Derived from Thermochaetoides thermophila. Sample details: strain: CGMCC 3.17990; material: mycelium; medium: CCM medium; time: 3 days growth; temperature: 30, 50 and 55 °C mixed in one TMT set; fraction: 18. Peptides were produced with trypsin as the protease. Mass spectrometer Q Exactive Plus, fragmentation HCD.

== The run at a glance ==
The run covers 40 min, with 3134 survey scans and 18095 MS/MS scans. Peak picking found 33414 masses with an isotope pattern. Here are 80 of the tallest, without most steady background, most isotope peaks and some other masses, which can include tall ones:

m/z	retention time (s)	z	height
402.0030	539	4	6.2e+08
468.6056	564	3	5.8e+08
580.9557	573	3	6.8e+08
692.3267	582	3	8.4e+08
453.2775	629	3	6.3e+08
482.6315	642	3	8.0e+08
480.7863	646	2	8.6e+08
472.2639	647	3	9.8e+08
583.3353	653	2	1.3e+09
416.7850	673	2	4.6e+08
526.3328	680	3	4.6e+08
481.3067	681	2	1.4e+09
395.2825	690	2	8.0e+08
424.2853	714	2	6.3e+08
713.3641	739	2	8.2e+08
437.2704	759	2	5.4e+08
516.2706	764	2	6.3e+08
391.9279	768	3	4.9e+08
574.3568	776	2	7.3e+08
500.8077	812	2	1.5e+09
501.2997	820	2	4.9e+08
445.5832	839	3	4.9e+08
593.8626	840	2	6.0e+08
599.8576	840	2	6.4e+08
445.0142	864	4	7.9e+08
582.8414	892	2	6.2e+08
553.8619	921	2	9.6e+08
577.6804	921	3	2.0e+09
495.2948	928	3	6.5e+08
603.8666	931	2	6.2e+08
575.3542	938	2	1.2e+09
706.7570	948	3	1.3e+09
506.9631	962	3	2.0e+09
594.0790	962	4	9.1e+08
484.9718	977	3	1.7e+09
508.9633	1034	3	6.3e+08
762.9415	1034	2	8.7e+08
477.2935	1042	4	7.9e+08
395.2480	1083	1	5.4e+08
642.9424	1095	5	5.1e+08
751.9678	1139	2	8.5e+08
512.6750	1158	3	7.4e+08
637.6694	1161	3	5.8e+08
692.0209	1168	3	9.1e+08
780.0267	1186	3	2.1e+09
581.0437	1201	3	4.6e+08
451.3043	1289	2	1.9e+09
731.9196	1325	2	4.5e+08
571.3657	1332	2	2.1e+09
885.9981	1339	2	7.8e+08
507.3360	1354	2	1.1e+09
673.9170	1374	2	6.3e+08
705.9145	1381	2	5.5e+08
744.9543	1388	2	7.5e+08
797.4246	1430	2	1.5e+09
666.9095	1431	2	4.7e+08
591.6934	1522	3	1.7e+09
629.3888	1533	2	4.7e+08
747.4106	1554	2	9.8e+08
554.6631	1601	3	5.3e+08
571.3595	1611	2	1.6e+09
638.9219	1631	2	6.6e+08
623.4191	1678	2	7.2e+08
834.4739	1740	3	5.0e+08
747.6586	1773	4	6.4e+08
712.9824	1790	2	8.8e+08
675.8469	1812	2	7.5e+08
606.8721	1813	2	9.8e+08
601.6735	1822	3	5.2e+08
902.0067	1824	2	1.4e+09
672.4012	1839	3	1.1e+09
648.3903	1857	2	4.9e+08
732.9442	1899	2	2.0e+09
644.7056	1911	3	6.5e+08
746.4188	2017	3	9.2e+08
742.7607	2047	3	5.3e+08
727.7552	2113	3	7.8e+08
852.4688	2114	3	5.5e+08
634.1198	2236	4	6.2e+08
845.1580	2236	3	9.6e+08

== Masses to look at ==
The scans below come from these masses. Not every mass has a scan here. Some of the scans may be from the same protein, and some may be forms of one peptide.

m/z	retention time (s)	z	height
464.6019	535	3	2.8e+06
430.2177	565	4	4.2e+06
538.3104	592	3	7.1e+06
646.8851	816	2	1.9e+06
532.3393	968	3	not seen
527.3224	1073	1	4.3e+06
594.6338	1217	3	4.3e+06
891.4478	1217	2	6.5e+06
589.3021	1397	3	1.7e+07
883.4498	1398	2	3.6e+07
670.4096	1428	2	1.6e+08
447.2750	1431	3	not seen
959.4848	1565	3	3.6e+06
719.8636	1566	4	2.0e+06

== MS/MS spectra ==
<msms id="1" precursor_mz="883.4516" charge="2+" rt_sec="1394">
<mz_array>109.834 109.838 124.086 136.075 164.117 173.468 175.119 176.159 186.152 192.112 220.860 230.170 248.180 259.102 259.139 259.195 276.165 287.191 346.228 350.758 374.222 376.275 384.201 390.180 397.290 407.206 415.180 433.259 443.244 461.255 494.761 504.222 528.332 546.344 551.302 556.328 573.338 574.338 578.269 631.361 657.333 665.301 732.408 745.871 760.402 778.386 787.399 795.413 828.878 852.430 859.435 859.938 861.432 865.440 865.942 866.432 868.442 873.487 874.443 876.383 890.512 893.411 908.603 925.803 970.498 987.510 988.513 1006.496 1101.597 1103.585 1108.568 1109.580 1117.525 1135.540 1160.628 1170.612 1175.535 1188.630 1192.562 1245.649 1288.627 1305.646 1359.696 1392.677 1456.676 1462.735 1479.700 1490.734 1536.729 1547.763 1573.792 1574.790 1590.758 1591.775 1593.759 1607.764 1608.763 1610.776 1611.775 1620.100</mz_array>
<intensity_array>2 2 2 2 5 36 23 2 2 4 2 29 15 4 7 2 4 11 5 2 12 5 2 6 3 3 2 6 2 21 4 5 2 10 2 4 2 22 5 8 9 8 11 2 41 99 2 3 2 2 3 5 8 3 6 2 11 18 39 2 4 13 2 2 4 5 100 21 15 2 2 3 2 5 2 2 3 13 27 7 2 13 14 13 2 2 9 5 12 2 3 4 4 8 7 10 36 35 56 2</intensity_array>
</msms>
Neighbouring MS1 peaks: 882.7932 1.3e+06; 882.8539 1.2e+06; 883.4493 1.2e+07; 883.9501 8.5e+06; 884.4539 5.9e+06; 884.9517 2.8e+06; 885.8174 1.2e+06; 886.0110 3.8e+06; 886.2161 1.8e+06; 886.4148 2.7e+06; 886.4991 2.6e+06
Interpreted peaks:
mz,ion
175.119,y1 +R
276.165,y2 +T
407.206,y3 +M
578.269,y5 +GN
665.301,y6 +S
778.386,y7 +L
893.411,y8 +D
1006.496,y9 +L
1135.540,y10 +E
1192.562,y11 +G
1305.646,y12 +L
1392.677,y13 +S
1479.700,y14 +S
287.191,b1 +(tmt)-G
374.222,b2 +S
461.255,b3 +S
574.338,b4 +L
631.361,b5 +G
760.402,b6 +E
873.487,b7 +L
988.513,b8 +D
1101.597,b9 +L
1188.630,b10 +S
1245.649,b11 +G
1359.696,b12 +N
1490.734,b13 +M
1591.775,b14 +T
259.139,y2-NH3
390.180,y3-NH3
504.222,y4-NH3
876.383,y8-NH3
1117.525,y10-H2O
1175.535,y11-NH3
1288.627,y12-NH3
443.244,b3-H2O
556.328,b4-H2O
970.498,b8-H2O
1170.612,b10-H2O
259.195,a1
346.228,a2
433.259,a3
546.344,a4
732.408,a6
1160.628,a10
1462.735,a13
874.443,prec-H2O++
259.102,int SGN
415.180,int GELD
230.170,tag ion
Assignment: (tmt)-GSSLGELDLSGNMTR (confidence 0.99)

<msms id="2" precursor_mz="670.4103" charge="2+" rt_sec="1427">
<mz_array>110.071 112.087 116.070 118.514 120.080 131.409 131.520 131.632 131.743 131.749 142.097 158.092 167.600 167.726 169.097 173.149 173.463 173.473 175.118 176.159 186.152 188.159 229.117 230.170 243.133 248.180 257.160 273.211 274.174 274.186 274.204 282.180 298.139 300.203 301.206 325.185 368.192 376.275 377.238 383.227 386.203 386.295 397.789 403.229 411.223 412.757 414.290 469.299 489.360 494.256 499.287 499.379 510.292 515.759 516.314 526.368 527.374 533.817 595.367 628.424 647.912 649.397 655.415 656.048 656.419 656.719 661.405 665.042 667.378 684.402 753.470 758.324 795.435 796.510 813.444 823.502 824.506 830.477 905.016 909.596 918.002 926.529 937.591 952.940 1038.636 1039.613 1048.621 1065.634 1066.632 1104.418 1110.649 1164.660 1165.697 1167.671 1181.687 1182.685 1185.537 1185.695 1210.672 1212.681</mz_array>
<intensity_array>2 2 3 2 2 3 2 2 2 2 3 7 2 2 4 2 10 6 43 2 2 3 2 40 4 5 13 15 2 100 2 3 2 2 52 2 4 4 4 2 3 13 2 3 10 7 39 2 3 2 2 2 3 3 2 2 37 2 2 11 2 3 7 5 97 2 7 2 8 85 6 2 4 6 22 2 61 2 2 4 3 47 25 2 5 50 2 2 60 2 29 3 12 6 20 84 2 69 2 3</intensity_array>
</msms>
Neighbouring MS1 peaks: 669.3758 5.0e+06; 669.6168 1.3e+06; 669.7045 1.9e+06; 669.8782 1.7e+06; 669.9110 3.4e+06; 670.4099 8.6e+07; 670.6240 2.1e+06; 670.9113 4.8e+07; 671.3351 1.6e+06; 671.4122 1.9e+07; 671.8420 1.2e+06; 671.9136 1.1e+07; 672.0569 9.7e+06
Interpreted peaks:
mz,ion
175.118,y1 +R
274.186,y2 +V
403.229,y3 +E
516.314,y4 +I
684.402,y6 +PA
813.444,y7 +E
926.529,y8 +L
1039.613,y9 +I
301.206,b1 +(tmt)-A
414.290,b2 +I
527.374,b3 +L
656.419,b4 +E
753.470,b5 +P
824.506,b6 +A
937.591,b7 +I
1066.632,b8 +E
1165.697,b9 +V
158.092,y1-NH3
257.160,y2-NH3
386.203,y3-NH3
499.287,y4-NH3
667.378,y6-NH3
795.435,y7-H2O
1048.621,b8-H2O
273.211,a1
386.295,a2
499.379,a3
628.424,a4
796.510,a6
909.596,a7
1038.636,a8
661.405,prec-H2O++
169.097,int PA
229.117,int EV
243.133,int LE
282.180,int PAI
298.139,int EPA
411.223,int LEPA
510.292,int PAIEV
112.087,imm R-NH3
230.170,tag ion
Assignment: (tmt)-AILEPAIEVR (confidence 0.99)

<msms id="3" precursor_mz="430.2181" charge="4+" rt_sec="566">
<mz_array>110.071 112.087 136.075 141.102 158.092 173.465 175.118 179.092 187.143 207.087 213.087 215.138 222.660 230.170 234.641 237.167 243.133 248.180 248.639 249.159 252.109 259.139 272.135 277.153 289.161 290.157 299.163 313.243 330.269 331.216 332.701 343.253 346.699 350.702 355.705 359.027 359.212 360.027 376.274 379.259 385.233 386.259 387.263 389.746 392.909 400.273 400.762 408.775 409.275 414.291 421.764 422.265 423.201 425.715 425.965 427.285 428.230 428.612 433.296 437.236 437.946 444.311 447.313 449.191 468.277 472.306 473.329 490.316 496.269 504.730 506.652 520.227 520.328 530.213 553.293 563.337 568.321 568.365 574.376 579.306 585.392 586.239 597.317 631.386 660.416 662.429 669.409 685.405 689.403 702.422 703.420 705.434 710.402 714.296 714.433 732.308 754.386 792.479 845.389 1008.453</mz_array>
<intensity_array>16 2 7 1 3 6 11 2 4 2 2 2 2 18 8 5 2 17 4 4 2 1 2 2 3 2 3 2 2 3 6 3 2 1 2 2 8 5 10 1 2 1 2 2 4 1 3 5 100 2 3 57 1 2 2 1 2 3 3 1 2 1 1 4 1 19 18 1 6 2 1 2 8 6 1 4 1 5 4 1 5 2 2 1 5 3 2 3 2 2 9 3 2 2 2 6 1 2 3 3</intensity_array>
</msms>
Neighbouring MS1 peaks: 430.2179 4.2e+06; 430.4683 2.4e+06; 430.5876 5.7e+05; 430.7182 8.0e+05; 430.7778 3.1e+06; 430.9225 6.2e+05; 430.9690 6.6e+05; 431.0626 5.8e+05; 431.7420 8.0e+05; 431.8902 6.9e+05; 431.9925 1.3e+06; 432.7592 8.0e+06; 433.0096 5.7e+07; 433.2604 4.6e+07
Interpreted peaks:
mz,ion
175.118,y1 +R
468.277,y3 +RH
234.641,y3++
597.317,y4 +E
299.163,y4++
710.402,y5 +I
355.705,y5++
437.236,y6++ +Y
1008.453,b6
158.092,y1-NH3
579.306,y4-H2O
290.157,y4-H2O++
346.699,y5-H2O++
428.230,y6-H2O++
425.715,prec-H2O++++
425.965,prec-NH3++++
110.071,imm H
112.087,imm R-NH3
136.075,imm Y
230.170,tag ion
Assignment: (tmt)-M(ox)PQNEYIERHR (confidence 0.90)

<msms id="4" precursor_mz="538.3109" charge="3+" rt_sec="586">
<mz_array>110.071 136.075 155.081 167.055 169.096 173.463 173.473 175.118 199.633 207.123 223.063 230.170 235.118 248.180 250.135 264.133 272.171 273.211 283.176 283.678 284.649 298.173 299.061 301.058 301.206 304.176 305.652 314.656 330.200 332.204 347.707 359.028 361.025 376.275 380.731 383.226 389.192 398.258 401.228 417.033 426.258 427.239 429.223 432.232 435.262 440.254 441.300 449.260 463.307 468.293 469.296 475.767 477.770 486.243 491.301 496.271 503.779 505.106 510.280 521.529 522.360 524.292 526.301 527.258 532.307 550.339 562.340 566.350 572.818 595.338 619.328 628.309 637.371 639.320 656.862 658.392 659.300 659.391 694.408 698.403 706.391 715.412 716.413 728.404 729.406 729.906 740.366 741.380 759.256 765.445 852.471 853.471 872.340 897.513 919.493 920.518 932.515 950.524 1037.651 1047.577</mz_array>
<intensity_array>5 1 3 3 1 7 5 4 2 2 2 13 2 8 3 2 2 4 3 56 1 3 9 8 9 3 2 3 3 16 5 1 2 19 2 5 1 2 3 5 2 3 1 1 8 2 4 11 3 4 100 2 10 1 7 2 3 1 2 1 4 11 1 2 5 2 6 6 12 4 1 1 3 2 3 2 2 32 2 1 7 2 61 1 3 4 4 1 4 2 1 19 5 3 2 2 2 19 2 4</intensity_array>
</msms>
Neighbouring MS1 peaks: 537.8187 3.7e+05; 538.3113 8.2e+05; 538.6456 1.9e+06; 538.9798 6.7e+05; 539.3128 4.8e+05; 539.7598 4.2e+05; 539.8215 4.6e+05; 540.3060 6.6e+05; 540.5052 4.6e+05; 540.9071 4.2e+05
Interpreted peaks:
mz,ion
376.275,y1 +K(tmt)
491.301,y2 +D
562.340,y3 +A
659.391,y4 +P
330.200,y4++
716.413,y5 +G
853.471,y6 +H
427.239,y6++
950.524,y7 +P
475.767,y7++
1047.577,y8 +P
524.292,y8++
572.818,y9++ +P
656.862,y11++ +PA
301.206,b1 +(tmt)-A
398.258,b2 +P
469.296,b3 +A
566.350,b4 +P
897.513,b7 +PPH
449.260,b7++
477.770,b8++ +G
526.301,b9++ +P
619.328,b11++ +AD
698.403,y5-H2O
932.515,y7-H2O
440.254,b7-H2O++
273.211,a1
441.300,a3
532.307,prec-H2O+++
155.081,int GP
169.096,int PA
207.123,int PH-CO
235.118,int PH
389.192,int PPHG
429.223,int PPPH
486.243,int PPPHG
110.071,imm H
230.170,tag ion
Assignment: (tmt)-APAPPPHGPADK(tmt) (confidence 0.99)

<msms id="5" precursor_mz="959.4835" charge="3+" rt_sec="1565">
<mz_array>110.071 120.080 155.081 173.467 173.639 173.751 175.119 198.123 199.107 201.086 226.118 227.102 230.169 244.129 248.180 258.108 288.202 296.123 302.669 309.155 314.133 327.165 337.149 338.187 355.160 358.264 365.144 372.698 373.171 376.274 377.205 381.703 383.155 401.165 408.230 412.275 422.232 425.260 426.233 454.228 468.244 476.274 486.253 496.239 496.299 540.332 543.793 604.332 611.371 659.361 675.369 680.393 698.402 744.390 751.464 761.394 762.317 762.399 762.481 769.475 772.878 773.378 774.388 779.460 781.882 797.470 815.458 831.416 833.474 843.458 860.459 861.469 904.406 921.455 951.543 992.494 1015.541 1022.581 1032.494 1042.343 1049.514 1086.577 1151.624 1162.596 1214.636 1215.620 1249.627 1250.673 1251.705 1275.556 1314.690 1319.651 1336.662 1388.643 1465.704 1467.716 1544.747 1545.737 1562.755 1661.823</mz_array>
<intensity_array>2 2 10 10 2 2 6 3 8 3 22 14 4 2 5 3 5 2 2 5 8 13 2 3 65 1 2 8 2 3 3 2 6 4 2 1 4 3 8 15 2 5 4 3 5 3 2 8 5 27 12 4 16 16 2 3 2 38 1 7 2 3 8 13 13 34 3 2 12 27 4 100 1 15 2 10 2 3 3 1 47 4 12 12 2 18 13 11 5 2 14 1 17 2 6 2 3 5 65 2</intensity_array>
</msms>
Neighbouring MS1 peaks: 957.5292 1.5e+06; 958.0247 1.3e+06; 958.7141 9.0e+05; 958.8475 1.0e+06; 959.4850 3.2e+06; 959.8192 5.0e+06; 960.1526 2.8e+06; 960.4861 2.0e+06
Interpreted peaks:
mz,ion
175.119,y1 +R
288.202,y2 +L
425.260,y3 +H
496.299,y4 +A
659.361,y5 +Y
774.388,y6 +D
921.455,y7 +F
992.494,y8 +A
1049.514,y9 +G
1162.596,y10 +L
1249.627,y11 +S
1336.662,y12 +S
1465.704,y13 +E
1562.755,y14 +P
781.882,y14++
1661.823,y15 +V
831.416,y15++
377.205,b1 +(tmt)-M(ox)
476.274,b2 +V
604.332,b3 +Q
675.369,b4 +A
762.399,b5 +S
861.469,b6 +V
1015.541,b8 +PG
1086.577,b9 +A
1215.620,b10 +E
1314.690,b11 +V
408.230,y3-NH3
1032.494,y9-NH3
1544.747,y14-H2O
1545.737,y14-NH3
772.878,y14-H2O++
412.275,b2-CH4SO
540.332,b3-CH4SO
611.371,b4-CH4SO
698.402,b5-CH4SO
744.390,b5-H2O
797.470,b6-CH4SO
843.458,b6-H2O
951.543,b8-CH4SO
1022.581,b9-CH4SO
1151.624,b10-CH4SO
833.474,a6
155.081,int PG
199.107,int PE-CO
201.086,int AE
226.118,int PGA
227.102,int PE
258.108,int GAE
296.123,int PES-H2O
314.133,int PES
355.160,int PGAE
401.165,int PESS
454.228,int PGAEV
110.071,imm H
120.080,imm F
230.169,tag ion
773.378,y14-H2O++ isotope
Assignment: (tmt)-M(ox)VQASVPGAEVPESSLGAFDYAHLR (confidence 0.99)

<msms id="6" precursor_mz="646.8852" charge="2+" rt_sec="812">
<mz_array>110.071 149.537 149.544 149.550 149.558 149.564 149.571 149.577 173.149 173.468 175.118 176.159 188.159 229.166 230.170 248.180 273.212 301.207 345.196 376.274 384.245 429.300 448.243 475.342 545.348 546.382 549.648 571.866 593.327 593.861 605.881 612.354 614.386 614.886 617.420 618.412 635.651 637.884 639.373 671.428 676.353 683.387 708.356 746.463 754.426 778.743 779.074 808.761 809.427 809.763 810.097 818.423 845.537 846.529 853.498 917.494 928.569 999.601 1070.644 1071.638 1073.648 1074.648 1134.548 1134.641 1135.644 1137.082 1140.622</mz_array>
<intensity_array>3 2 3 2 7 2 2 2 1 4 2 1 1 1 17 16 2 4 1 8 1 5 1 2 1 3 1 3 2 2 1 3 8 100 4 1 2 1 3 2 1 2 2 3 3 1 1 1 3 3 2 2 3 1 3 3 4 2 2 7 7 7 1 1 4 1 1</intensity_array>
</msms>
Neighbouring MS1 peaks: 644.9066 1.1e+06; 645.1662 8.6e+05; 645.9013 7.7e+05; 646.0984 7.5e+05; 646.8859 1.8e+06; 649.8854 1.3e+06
Interpreted peaks:
mz,ion
376.274,y1 +K(tmt)
475.342,y2 +V
546.382,y3 +A
617.420,y4 +A
746.463,y5 +E
845.537,y6 +V
301.207,b1 +(tmt)-A
448.243,b2 +M(ox)
676.353,b4 +VE
818.423,b6 +AA
917.494,b7 +V
928.569,y7-CH4SO
384.245,b2-CH4SO
612.354,b4-CH4SO
683.387,b5-CH4SO
754.426,b6-CH4SO
853.498,b7-CH4SO
273.212,a1
614.886,prec-CH4SO++
637.884,prec-H2O++
230.170,tag ion
Assignment: (tmt)-AM(ox)VEAAVK(tmt) (confidence 0.90)

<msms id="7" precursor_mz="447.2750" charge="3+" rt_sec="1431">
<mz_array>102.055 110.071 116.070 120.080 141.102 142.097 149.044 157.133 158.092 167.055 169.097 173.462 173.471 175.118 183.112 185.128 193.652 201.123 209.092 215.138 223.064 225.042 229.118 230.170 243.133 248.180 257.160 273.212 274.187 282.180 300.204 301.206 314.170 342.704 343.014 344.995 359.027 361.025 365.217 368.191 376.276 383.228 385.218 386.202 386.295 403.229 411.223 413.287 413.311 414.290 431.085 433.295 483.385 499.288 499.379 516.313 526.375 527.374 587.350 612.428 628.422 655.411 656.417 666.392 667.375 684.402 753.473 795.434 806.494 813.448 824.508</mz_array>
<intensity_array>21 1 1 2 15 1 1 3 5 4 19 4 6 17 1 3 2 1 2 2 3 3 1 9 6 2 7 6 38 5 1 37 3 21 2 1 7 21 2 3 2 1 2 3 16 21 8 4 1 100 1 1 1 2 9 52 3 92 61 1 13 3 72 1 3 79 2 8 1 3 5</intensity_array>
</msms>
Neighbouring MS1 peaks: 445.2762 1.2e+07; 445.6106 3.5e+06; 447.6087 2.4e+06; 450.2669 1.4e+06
The same neutral mass as scan 2, in a different charge state and at about the same time. Shared peaks include scan 2's b5, b6, y1, y2, y3, y4, y6 and y7.
Interpreted peaks:
mz,ion
175.118,y1 +R
274.187,y2 +V
403.229,y3 +E
516.313,y4 +I
587.350,y5 +A
684.402,y6 +P
342.704,y6++
813.448,y7 +E
301.206,b1 +(tmt)-A
414.290,b2 +I
527.374,b3 +L
656.417,b4 +E
753.473,b5 +P
824.508,b6 +A
158.092,y1-NH3
257.160,y2-NH3
385.218,y3-H2O
386.202,y3-NH3
499.288,y4-NH3
666.392,y6-H2O
667.375,y6-NH3
795.434,y7-H2O
806.494,b6-H2O
273.212,a1
386.295,a2
499.379,a3
628.422,a4
141.102,int PA-CO
157.133,int AI-CO
169.097,int PA
185.128,int AI
201.123,int EV-CO
215.138,int LE-CO
229.118,int EV
243.133,int LE
282.180,int PAI
314.170,int AIE
411.223,int LEPA
102.055,imm E
230.170,tag ion
Assignment: (tmt)-AILEPAIEVR (confidence 0.99)

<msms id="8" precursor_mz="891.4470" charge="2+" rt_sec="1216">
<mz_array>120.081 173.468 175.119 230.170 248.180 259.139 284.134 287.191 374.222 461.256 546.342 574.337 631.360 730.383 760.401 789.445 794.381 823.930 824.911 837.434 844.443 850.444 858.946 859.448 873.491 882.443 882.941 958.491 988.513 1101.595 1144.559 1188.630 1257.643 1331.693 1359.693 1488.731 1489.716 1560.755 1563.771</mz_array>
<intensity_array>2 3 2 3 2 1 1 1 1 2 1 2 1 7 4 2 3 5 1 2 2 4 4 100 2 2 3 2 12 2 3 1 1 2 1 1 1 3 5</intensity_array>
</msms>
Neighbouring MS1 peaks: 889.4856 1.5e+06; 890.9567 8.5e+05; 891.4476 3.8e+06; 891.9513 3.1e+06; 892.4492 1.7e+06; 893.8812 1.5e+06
Compared with scan 1, the neutral mass is about 15.99 Da heavier. Shared peaks include that scan's b5, b6, b7, b8, b9, b10, b12 and y1. Moved by the same mass: scan 1's y7 to 794.381.
Interpreted peaks:
mz,ion
175.119,y1 +R
794.381,y7
287.191,b1 +(tmt)-G
374.222,b2 +S
461.256,b3 +S
574.337,b4 +L
631.360,b5 +G
760.401,b6 +E
873.491,b7 +L
988.513,b8 +D
1101.595,b9 +L
1188.630,b10 +S
1359.693,b12 +GN
259.139,y2-NH3
730.383,y7-CH4SO
958.491,y9-CH4SO
1144.559,y11-CH4SO
1257.643,y12-CH4SO
546.342,a4
1331.693,a12
859.448,prec-CH4SO++
882.443,prec-H2O++
882.941,prec-NH3++
230.170,tag ion
Assignment: (tmt)-GSSLGELDLSGNM(ox)TR (confidence 0.99)

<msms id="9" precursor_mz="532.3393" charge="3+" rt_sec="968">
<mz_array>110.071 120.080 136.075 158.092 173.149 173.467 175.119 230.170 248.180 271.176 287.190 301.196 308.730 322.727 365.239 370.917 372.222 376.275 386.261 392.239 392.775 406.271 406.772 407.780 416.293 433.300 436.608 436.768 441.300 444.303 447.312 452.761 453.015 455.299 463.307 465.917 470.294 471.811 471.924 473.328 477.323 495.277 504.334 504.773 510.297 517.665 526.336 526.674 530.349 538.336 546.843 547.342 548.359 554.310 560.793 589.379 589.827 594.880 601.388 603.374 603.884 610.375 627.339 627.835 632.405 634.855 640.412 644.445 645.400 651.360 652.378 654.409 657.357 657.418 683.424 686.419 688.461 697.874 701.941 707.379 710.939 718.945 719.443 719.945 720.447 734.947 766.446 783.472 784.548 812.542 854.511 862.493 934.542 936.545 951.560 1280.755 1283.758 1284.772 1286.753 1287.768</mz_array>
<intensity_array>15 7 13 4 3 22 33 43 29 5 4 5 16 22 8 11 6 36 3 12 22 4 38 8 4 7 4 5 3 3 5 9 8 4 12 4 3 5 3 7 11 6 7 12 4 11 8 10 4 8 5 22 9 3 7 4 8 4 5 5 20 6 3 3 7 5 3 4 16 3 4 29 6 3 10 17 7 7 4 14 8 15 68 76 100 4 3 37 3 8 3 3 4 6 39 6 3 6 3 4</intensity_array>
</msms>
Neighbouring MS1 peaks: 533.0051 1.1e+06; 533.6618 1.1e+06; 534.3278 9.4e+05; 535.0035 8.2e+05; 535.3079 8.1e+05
Interpreted peaks:
mz,ion
175.119,y1 +R
686.419,y6
783.472,y7 +P
392.239,y7++
854.511,y8 +A
951.560,y9 +P
287.190,b1 +(tmt)-G
644.445,b2 +K(tmt)
322.727,b2++
812.542,b4 +PA
406.772,b4++
455.299,b5++ +P
547.342,b7++ +PS
603.884,b8++ +L
654.409,b9++ +T
158.092,y1-NH3
271.176,y2-NH3
372.222,y3-NH3
766.446,y7-NH3
934.542,y9-NH3
538.336,b7-H2O++
594.880,b8-H2O++
645.400,b9-H2O++
701.941,b10-H2O++
784.548,a4
526.336,prec-H2O+++
230.170,tag ion
526.674,prec-H2O+++ isotope
Assignment: (tmt)-GK(tmt)PAPPSLTIR (confidence 0.99)

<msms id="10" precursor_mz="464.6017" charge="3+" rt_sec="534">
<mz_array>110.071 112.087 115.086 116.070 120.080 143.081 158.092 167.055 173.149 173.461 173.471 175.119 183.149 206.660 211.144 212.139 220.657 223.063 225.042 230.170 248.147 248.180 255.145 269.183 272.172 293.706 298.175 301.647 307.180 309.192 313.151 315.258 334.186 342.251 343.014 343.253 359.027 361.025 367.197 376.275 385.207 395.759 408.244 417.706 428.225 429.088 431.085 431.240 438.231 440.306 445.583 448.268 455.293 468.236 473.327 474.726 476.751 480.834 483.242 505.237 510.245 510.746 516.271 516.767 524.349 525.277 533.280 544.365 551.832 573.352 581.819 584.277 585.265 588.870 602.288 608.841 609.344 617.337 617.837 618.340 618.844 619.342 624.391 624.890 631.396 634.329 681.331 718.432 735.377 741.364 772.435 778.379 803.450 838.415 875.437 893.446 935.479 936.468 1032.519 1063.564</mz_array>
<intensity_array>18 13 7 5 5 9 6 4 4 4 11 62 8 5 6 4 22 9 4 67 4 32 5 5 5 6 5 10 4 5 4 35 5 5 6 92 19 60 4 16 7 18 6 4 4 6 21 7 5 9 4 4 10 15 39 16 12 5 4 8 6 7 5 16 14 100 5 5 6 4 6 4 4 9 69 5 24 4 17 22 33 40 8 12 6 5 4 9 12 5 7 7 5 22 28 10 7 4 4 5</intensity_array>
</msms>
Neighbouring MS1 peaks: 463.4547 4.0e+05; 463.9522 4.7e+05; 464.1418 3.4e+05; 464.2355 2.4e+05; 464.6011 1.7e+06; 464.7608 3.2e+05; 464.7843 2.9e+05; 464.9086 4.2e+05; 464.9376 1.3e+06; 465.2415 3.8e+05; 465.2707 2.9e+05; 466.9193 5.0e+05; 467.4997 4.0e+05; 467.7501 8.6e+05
Interpreted peaks:
mz,ion
175.119,y1 +R
505.237,y4 +SQD
602.288,y5 +P
301.647,y5++
428.225,y7++ +PR
476.751,y8++ +P
525.277,y9++ +P
343.253,b1 +(tmt)-I
440.306,b2 +P
395.759,b5++ +PPR
551.832,b8++ +PSQ
609.344,b9++ +D
158.092,y1-NH3
584.277,y5-H2O
585.265,y5-NH3
741.364,y6-NH3
838.415,y7-NH3
468.236,y8-NH3++
1032.519,y9-NH3
516.271,y9-H2O++
516.767,y9-NH3++
315.258,a1
313.151,int PSQ
448.268,int PPPR
681.331,int PRPSQD
112.087,imm R-NH3
230.170,tag ion
Assignment: (tmt)-IPPPRPSQDR (confidence 0.99)

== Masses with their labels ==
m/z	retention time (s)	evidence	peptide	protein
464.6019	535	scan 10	(tmt)-IPPPRPSQDR	GTPase-activating protein for-like protein (G0S5U0)
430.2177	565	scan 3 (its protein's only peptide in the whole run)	(tmt)-M(ox)PQNEYIERHR	Ribosome biogenesis protein NSA2 homolog (G0S081) (rests on one peptide)
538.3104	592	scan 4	(tmt)-APAPPPHGPADK(tmt)	GTPase-activating protein for-like protein (G0S5U0)
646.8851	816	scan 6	(tmt)-AM(ox)VEAAVK(tmt)	Putative transcription factor (G0S7M9)
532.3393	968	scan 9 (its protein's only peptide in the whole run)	(tmt)-GK(tmt)PAPPSLTIR	PLD phosphodiesterase domain-containing protein (G0SD42) (rests on one peptide)
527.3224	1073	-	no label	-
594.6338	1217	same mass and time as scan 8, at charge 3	(tmt)-GSSLGELDLSGNM(ox)TR	F-actin-capping protein subunit beta (G0SDY5)
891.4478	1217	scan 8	(tmt)-GSSLGELDLSGNM(ox)TR	F-actin-capping protein subunit beta (G0SDY5)
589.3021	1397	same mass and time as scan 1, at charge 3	(tmt)-GSSLGELDLSGNMTR	F-actin-capping protein subunit beta (G0SDY5)
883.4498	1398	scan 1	(tmt)-GSSLGELDLSGNMTR	F-actin-capping protein subunit beta (G0SDY5)
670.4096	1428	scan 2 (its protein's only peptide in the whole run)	(tmt)-AILEPAIEVR	Inosine triphosphate pyrophosphatase (G0S7G4) (rests on one peptide)
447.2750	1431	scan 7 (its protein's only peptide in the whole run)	(tmt)-AILEPAIEVR	Inosine triphosphate pyrophosphatase (G0S7G4) (rests on one peptide)
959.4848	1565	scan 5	(tmt)-M(ox)VQASVPGAEVPESSLGAFDYAHLR	Putative transcription factor (G0S7M9)
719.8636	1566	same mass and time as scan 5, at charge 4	(tmt)-M(ox)VQASVPGAEVPESSLGAFDYAHLR	Putative transcription factor (G0S7M9)

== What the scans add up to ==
- Scans 4 and 10: 2 peptides of GTPase-activating protein for-like protein (CTHT_0033600, G0S5U0, Chaetomium thermophilum). These scans cover residues 380-401 of its 1077 residues.
- Scans 5 and 6: 2 peptides of Putative transcription factor (CTHT_0036900, G0S7M9, Chaetomium thermophilum). These scans cover residues 40-64 and 340-347 of its 438 residues.